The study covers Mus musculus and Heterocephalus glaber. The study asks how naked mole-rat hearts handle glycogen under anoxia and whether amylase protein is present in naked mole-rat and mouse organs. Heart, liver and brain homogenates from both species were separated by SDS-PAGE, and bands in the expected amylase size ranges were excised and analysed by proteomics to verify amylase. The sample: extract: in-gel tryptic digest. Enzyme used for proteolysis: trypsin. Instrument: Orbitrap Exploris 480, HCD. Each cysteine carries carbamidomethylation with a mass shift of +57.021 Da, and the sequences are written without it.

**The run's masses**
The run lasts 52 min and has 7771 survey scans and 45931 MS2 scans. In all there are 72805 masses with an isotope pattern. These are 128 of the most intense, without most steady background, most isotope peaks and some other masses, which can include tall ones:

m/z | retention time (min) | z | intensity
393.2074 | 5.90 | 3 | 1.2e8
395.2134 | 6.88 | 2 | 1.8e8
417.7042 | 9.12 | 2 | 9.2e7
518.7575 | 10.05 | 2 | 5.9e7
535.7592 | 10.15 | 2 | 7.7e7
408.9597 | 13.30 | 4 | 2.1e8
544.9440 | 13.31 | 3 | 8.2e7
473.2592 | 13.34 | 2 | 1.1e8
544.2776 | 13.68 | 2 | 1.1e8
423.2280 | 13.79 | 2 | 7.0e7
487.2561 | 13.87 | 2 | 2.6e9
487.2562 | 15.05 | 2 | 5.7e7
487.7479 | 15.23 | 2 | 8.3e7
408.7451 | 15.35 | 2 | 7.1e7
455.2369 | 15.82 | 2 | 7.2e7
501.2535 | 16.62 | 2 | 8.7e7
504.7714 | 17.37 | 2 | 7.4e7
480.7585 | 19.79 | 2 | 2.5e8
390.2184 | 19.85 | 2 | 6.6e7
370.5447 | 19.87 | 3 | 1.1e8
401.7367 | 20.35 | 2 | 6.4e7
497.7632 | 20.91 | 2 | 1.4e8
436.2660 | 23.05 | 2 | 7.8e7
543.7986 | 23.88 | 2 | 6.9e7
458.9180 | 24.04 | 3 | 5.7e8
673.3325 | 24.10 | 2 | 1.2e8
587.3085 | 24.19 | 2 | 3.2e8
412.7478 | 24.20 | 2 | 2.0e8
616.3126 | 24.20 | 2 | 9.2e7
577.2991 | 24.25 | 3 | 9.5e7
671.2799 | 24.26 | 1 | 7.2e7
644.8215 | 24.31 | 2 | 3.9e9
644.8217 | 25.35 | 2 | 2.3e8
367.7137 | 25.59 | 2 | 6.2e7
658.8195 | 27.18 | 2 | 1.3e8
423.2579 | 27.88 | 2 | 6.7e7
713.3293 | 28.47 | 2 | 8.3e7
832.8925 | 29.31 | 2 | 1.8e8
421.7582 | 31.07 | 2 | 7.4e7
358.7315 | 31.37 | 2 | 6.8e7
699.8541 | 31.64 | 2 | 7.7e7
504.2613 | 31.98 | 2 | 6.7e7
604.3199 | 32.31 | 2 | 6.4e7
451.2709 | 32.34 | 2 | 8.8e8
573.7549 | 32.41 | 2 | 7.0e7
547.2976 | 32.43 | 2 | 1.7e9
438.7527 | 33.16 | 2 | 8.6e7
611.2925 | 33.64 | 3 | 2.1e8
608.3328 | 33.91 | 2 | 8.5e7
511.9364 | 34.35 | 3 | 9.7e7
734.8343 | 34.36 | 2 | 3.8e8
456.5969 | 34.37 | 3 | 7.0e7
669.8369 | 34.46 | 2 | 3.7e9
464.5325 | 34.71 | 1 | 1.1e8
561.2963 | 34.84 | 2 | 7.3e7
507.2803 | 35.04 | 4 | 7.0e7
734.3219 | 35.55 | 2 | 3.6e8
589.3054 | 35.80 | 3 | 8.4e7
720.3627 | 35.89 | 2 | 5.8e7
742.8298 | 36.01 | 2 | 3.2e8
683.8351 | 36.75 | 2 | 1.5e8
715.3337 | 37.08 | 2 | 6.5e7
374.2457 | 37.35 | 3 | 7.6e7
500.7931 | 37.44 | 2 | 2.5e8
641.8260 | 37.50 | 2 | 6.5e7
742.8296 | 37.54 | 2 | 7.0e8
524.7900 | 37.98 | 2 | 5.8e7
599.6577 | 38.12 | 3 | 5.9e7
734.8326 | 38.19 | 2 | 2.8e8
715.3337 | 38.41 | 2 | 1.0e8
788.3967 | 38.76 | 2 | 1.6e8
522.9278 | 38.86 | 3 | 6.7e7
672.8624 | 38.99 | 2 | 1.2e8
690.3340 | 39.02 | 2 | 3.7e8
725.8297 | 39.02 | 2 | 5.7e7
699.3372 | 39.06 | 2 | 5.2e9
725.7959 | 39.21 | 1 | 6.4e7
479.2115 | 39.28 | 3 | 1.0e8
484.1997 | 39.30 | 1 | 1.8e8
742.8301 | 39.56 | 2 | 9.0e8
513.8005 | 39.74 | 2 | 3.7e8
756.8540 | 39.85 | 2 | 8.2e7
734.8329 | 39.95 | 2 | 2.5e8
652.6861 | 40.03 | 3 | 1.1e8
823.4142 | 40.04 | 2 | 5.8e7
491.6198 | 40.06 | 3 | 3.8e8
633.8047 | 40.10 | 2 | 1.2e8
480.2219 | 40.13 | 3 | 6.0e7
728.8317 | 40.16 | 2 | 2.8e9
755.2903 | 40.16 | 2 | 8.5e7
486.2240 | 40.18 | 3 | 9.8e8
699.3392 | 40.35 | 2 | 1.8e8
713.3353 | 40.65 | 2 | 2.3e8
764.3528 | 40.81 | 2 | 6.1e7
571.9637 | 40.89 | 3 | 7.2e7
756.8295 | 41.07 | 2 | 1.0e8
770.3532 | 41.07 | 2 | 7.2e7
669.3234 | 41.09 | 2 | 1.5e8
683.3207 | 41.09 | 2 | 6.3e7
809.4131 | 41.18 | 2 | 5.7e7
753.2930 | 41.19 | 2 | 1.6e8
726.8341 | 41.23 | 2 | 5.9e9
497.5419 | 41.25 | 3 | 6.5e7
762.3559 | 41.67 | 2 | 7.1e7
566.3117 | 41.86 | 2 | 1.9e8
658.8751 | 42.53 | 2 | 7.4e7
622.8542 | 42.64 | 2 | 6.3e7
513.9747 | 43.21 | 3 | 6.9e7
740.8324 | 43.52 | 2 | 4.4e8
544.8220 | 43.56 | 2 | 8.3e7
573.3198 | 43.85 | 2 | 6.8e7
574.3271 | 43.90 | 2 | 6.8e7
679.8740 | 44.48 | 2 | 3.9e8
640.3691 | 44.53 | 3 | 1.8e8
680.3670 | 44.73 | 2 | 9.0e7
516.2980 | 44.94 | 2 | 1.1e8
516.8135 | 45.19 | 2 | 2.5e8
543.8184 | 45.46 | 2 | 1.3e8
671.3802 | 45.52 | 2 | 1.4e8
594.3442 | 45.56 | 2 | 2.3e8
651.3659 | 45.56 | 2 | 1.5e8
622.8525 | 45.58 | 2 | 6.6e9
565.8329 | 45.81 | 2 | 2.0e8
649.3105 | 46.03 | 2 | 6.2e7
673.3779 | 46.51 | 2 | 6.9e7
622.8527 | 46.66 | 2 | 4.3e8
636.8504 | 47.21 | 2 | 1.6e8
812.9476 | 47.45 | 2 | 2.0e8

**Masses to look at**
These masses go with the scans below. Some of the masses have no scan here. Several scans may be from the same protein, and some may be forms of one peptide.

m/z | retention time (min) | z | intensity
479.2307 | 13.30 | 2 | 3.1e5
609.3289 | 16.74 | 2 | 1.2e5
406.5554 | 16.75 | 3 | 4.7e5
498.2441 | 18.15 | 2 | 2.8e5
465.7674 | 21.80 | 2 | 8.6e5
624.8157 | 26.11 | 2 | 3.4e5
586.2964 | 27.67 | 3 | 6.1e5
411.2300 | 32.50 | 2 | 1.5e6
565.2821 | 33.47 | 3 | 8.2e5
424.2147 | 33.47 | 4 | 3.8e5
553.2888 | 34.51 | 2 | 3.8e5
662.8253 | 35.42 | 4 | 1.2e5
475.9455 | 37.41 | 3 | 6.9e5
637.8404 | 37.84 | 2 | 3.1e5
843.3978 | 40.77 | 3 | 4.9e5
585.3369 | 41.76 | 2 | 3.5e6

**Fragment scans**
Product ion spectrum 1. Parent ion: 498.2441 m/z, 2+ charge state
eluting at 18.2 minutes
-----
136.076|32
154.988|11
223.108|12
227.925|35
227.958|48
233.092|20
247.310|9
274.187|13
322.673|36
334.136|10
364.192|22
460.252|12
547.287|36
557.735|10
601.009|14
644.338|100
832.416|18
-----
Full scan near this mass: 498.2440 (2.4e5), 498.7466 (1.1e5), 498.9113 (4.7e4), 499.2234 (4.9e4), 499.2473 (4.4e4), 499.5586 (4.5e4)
Possible identities:
1. YSTPSGEVR (99%)
From: Aminopeptidase (Npepps, A0AAX6PV76, Heterocephalus glaber)
Peaks accounted for:
m/z 136.076: Imm-Y
m/z 223.108: a(2)
m/z 233.092: b(2)-18
m/z 274.187: y(2)
m/z 322.673: y(6)^2
m/z 334.136: b(3)-18
m/z 364.192: y(7)-18^2
m/z 460.252: y(4)
m/z 547.287: y(5)
m/z 644.338: y(6)
m/z 832.416: y(8)

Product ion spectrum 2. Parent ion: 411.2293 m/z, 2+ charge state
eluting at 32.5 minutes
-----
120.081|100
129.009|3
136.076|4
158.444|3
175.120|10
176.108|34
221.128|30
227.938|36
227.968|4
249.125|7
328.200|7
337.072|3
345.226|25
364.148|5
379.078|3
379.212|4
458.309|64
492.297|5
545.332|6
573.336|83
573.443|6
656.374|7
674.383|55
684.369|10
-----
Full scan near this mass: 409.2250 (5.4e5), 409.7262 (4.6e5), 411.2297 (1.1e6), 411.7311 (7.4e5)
Possible identities:
1. FTDIGIR (99%)
From: Long-chain specific acyl-CoA dehydrogenase, mitochondrial (Acadl, A0AAX6PFR1, Heterocephalus glaber)
Peaks accounted for:
m/z 120.081: Imm-F
m/z 175.120: y(1)
m/z 221.128: a(2)
m/z 249.125: b(2)
m/z 328.200: y(3)-17
m/z 345.226: y(3)
m/z 364.148: b(3)
m/z 458.309: y(4)
m/z 573.336: y(5)
m/z 656.374: y(6)-18
m/z 674.383: y(6)

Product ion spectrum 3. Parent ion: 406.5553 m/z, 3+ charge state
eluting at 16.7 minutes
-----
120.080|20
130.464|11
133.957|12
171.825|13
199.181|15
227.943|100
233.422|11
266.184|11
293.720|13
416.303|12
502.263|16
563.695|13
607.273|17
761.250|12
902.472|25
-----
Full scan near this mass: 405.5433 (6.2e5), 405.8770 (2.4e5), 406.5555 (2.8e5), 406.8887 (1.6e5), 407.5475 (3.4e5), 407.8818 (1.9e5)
Possible identities:
1. ITTGAQDDLRK (90%)
From: AFG3-like protein 2 isoform X1 (Afg3l2, A0AAX6TK98, Heterocephalus glaber) (or a close relative)
Peaks accounted for:
m/z 416.303: y(3)
m/z 502.263: y(9)^2
m/z 902.472: y(8)

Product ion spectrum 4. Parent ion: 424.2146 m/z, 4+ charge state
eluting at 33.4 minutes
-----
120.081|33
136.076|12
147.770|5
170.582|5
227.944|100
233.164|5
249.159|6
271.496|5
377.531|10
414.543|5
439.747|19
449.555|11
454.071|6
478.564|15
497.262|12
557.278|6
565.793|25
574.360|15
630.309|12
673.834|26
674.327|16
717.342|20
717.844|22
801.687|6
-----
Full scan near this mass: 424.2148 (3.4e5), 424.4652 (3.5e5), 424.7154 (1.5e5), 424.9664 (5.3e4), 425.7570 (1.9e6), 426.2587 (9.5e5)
Possible identities:
1. IFSSEHDIFRESAR (90%)
From: Long-chain specific acyl-CoA dehydrogenase, mitochondrial (Acadl, A0AAX6PFR1, Heterocephalus glaber)
Peaks accounted for:
m/z 120.081: Imm-F
m/z 233.164: a(2)
m/z 377.531: y(9)^3
m/z 439.747: y(7)^2
m/z 449.555: y(11)^3
m/z 478.564: y(12)^3
m/z 497.262: y(8)^2
m/z 557.278: y(9)-17^2
m/z 565.793: y(9)^2
m/z 630.309: y(10)^2
m/z 673.834: y(11)^2
m/z 717.342: y(12)^2
m/z 717.844: y(12)^2+i

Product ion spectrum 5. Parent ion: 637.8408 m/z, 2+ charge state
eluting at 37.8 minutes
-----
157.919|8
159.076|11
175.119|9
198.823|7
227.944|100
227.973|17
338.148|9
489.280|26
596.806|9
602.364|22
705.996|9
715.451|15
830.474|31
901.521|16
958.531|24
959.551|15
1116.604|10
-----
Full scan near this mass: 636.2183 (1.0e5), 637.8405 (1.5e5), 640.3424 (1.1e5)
Possible identities:
1. ASGTGADLLSQVR (99%)
From: Myosin light chain kinase 3 isoform X1 (Mylk3, A0AAX6QIF4, Heterocephalus glaber)
Peaks accounted for:
m/z 159.076: b(2)
m/z 175.119: y(1)
m/z 489.280: y(4)
m/z 602.364: y(5)
m/z 715.451: y(6)
m/z 830.474: y(7)
m/z 901.521: y(8)
m/z 958.531: y(9)
m/z 1116.604: y(11)

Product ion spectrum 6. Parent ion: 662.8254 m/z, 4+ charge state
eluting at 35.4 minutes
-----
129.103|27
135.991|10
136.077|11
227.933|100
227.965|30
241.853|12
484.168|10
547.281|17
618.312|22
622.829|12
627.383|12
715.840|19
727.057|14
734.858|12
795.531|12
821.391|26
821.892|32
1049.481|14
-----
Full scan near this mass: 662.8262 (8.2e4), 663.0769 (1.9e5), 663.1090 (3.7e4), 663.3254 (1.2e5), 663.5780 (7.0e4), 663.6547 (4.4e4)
Possible identities:
1. KFFQEEVVPNHAEW(+31.99)EKAGEVSR (35%)
From: Long-chain specific acyl-CoA dehydrogenase, mitochondrial (Acadl, A0AAX6PFR1, Heterocephalus glaber), if the peptide is right
Peaks accounted for:
m/z 547.281: y(5)
m/z 618.312: y(6)
m/z 715.840: y(12)^2
m/z 821.391: y(14)^2
m/z 821.892: y(14)^2+i
m/z 1049.481: y(18)^2

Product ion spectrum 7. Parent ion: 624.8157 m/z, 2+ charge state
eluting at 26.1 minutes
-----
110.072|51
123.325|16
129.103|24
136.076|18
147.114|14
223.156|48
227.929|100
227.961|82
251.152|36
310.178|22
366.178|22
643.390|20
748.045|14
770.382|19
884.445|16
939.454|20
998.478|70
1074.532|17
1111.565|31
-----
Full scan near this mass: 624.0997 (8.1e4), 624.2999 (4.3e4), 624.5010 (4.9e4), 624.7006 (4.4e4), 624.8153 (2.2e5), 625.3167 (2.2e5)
Possible identities:
1. HLDLSNTASYK (99%)
From: Protein kinase C and casein kinase substrate in neurons protein 2 isoform X3 (Pacsin2, A0AAX6QXA1, Heterocephalus glaber)
Peaks accounted for:
m/z 110.072: Imm-H
m/z 129.103: y(1)-18
m/z 136.076: Imm-Y
m/z 147.114: y(1)
m/z 223.156: a(2)
m/z 251.152: b(2)
m/z 310.178: y(2)
m/z 366.178: b(3)
m/z 770.382: y(7)
m/z 939.454: b(9)
m/z 998.478: y(9)
m/z 1111.565: y(10)

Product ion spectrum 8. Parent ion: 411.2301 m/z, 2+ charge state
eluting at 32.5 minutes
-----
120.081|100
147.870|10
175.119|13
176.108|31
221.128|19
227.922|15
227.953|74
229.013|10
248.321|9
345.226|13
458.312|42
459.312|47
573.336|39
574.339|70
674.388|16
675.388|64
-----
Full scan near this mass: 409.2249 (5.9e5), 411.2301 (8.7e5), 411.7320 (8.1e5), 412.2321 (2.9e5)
Same precursor as scan 2 and at about the same time. Shared peaks include that scan's y(1), y(3), y(4), y(5) and y(6).
Possible identities:
1. FTDIGIR (99%)
From: Long-chain specific acyl-CoA dehydrogenase, mitochondrial (Acadl, A0AAX6PFR1, Heterocephalus glaber)
Peaks accounted for:
m/z 120.081: Imm-F
m/z 175.119: y(1)
m/z 221.128: a(2)
m/z 345.226: y(3)
m/z 458.312: y(4)
m/z 573.336: y(5)
m/z 674.388: y(6)

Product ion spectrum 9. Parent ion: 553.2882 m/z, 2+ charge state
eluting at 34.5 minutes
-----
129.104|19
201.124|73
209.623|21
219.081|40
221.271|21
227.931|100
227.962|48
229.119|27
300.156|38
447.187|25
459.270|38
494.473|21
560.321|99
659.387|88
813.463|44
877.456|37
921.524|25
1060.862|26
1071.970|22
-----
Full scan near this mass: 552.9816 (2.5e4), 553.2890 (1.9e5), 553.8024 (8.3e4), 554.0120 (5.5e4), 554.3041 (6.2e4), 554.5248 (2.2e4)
Possible identities:
1. DIAM(+15.99)VTGGLGR (99%)
From: V-type proton ATPase subunit S1 (ATP6AP1, A0A0P6JF85, Heterocephalus glaber)
Peaks accounted for:
m/z 201.124: a(2)
m/z 219.081: internal-AM(+15.99)
m/z 229.119: b(2)
m/z 300.156: b(3)
m/z 447.187: b(4)
m/z 459.270: y(5)
m/z 560.321: y(6)
m/z 659.387: y(7)
m/z 813.463: y(9)-64
m/z 877.456: y(9)

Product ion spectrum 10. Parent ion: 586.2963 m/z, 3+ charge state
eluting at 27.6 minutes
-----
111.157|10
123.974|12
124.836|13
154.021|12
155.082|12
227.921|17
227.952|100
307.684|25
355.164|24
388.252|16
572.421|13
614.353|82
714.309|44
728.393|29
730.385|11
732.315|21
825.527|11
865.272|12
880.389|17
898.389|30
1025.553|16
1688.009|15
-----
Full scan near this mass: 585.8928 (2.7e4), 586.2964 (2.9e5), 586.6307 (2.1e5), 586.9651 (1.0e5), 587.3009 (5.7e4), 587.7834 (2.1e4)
Possible identities:
1. EANSKSDPSLNPEQLK (90%)
From: Protein kinase C and casein kinase substrate in neurons protein 2 isoform X3 (Pacsin2, A0AAX6QXA1, Heterocephalus glaber)
Peaks accounted for:
m/z 307.684: y(5)^2
m/z 355.164: internal-PEQ
m/z 388.252: y(3)
m/z 614.353: y(5)
m/z 714.309: b(7)-18
m/z 728.393: y(6)
m/z 732.315: b(7)
m/z 898.389: b(9)-18
m/z 1025.553: y(9)

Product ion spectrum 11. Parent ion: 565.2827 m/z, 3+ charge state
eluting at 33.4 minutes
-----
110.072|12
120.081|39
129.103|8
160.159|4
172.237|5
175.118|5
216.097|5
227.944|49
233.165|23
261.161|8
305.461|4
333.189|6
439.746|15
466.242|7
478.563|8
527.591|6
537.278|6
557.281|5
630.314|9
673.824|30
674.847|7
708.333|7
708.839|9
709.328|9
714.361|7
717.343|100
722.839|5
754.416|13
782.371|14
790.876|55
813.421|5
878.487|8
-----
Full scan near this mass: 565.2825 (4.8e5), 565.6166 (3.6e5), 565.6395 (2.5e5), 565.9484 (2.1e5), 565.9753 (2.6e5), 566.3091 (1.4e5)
Same neutral mass as scan 4, at another charge and at about the same time. Recurring here: that scan's y(7)^2, y(10)^2, y(11)^2, y(12)^2 and y(12)^3.
Possible identities:
1. IFSSEHDIFRESAR (99%)
From: Long-chain specific acyl-CoA dehydrogenase, mitochondrial (Acadl, A0AAX6PFR1, Heterocephalus glaber)
Peaks accounted for:
m/z 110.072: Imm-H
m/z 120.081: Imm-F
m/z 175.118: y(1)
m/z 233.165: a(2)
m/z 261.161: b(2)
m/z 333.189: y(3)
m/z 439.746: y(7)^2
m/z 478.563: y(12)^3
m/z 527.591: y(13)^3
m/z 557.281: y(9)-17^2
m/z 630.314: y(10)^2
m/z 673.824: y(11)^2
m/z 708.333: y(12)-18^2
m/z 708.839: y(12)-17^2
m/z 717.343: y(12)^2
m/z 782.371: y(13)-17^2
m/z 790.876: y(13)^2
m/z 878.487: y(7)

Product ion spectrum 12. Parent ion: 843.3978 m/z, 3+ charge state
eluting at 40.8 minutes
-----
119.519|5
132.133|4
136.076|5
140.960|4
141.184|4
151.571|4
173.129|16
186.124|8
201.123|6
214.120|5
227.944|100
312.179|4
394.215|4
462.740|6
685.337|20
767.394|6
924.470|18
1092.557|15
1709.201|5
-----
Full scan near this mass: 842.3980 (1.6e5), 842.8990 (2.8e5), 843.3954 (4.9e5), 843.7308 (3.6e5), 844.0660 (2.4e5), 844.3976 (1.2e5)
Possible identities:
1. SLSGAEAGSM(+15.99)VLDDSPAPAAPFEHR (60%)
From: Myosin light chain kinase 3 isoform X1 (Mylk3, A0AAX6QIF4, Heterocephalus glaber), if the peptide is right
Peaks accounted for:
m/z 173.129: a(2)
m/z 201.123: b(2)
m/z 312.179: y(2)
m/z 462.740: y(8)^2
m/z 685.337: y(5)
m/z 924.470: y(8)
m/z 1092.557: y(10)

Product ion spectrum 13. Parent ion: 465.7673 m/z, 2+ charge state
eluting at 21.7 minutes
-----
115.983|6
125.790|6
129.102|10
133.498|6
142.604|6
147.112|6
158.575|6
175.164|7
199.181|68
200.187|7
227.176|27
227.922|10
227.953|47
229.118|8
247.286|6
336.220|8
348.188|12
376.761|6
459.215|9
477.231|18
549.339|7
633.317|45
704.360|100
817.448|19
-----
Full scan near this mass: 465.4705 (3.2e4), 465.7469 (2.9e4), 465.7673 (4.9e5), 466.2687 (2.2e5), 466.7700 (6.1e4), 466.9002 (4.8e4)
Possible identities:
1. ILNLSGGEK (80%)
Peaks accounted for:
m/z 129.102: y(1)-18
m/z 147.112: y(1)
m/z 199.181: a(2)
m/z 200.187: a(2)+i
m/z 227.176: b(2)
m/z 459.215: y(5)-18
m/z 477.231: y(5)
m/z 704.360: y(7)
m/z 817.448: y(8)

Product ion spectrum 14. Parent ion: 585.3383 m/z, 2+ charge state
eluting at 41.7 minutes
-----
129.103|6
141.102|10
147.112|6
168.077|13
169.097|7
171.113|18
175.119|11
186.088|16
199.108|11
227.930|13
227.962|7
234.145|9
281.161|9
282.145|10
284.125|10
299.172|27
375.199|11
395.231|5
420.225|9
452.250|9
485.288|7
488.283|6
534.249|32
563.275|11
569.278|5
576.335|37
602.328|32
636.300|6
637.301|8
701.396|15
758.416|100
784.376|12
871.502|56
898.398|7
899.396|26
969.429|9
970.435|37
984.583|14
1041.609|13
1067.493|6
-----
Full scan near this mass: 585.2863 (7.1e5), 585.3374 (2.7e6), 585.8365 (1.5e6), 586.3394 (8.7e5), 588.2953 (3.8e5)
Possible identities:
1. QGLLGVNIAER (99%)
From: Long-chain specific acyl-CoA dehydrogenase, mitochondrial (Acadl, A0AAX6PFR1, Heterocephalus glaber)
Peaks accounted for:
m/z 168.077: b(2)-18
m/z 171.113: internal-GL
m/z 175.119: y(1)
m/z 186.088: b(2)
m/z 281.161: b(3)-18
m/z 282.145: b(3)-17
m/z 299.172: b(3)
m/z 375.199: y(3)
m/z 395.231: b(4)-17
m/z 452.250: b(5)-17
m/z 488.283: y(4)
m/z 576.335: parent-18^2
m/z 602.328: y(5)
m/z 701.396: y(6)
m/z 758.416: y(7)
m/z 871.502: y(8)
m/z 984.583: y(9)
m/z 1041.609: y(10)

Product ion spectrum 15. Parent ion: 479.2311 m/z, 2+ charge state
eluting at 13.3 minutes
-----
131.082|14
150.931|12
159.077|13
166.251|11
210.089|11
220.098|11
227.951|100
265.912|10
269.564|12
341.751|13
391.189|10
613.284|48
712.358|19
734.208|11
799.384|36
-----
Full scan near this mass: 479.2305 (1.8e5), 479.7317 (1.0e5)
Possible identities:
1. ASSVSSYEK (90%)
From: Protein kinase C and casein kinase substrate in neurons protein 2 isoform X3 (Pacsin2, A0AAX6QXA1, Heterocephalus glaber)
Peaks accounted for:
m/z 131.082: a(2)
m/z 159.077: b(2)
m/z 391.189: y(7)-18^2
m/z 613.284: y(5)
m/z 712.358: y(6)
m/z 799.384: y(7)

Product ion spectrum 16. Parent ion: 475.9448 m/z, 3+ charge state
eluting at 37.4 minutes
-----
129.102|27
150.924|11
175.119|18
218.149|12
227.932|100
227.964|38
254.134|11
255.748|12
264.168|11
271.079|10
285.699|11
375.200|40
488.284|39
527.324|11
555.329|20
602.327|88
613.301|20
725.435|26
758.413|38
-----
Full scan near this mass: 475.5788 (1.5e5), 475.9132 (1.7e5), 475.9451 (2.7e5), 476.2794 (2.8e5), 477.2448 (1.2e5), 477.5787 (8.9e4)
Against scan 14, this peptide measures about 256.15 Da heavier. Shared peaks include that scan's y(1), y(3), y(4), y(5) and y(7). Shifted by that mass: that scan's b(3) to 555.329 (b(6) here).
Possible identities:
1. AGKQGLLGVNIAER (99%)
From: Long-chain specific acyl-CoA dehydrogenase, mitochondrial (Acadl, A0AAX6PFR1, Heterocephalus glaber)
Peaks accounted for:
m/z 175.119: y(1)
m/z 375.200: y(3)
m/z 488.284: y(4)
m/z 555.329: b(6)
m/z 602.327: y(5)
m/z 725.435: b(8)
m/z 758.413: y(7)

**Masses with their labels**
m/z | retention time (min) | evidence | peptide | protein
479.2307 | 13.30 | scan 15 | ASSVSSYEK | Pacsin2
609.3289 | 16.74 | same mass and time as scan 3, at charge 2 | ITTGAQDDLRK | Afg3l2 (or a close relative)
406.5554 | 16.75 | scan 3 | ITTGAQDDLRK | Afg3l2 (or a close relative)
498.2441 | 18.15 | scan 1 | YSTPSGEVR | Npepps
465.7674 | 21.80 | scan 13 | ILNLSGGEK (uncertain) | -
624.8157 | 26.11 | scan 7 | HLDLSNTASYK | Pacsin2
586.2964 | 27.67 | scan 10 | EANSKSDPSLNPEQLK | Pacsin2
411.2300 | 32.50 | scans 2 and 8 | FTDIGIR | Acadl
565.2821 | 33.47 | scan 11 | IFSSEHDIFRESAR | Acadl
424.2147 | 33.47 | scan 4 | IFSSEHDIFRESAR | Acadl
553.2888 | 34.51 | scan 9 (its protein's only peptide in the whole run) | DIAM(+15.99)VTGGLGR | ATP6AP1 (rests on one peptide)
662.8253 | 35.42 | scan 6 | KFFQEEVVPNHAEW(+31.99)EKAGEVSR (only a guess) | Acadl, if the peptide is right
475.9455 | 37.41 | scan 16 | AGKQGLLGVNIAER | Acadl
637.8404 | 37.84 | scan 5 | ASGTGADLLSQVR | Mylk3
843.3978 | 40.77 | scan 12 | SLSGAEAGSM(+15.99)VLDDSPAPAAPFEHR (uncertain) | Mylk3, if the peptide is right
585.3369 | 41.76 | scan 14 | QGLLGVNIAER | Acadl

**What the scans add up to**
- Scans 2, 4, 8, 11, 14 and 16: 4 peptides of Long-chain specific acyl-CoA dehydrogenase, mitochondrial (Acadl, A0AAX6PFR1, Heterocephalus glaber). These scans cover residues 43-49, 51-64 and 92-105 of its 429 residues. Scan 6 may belong here too.
- Scans 7, 10 and 15: 3 peptides of Protein kinase C and casein kinase substrate in neurons protein 2 isoform X3 (Pacsin2, A0AAX6QXA1, Heterocephalus glaber). These scans cover residues 173-188, 254-264 and 343-351 of its 447 residues.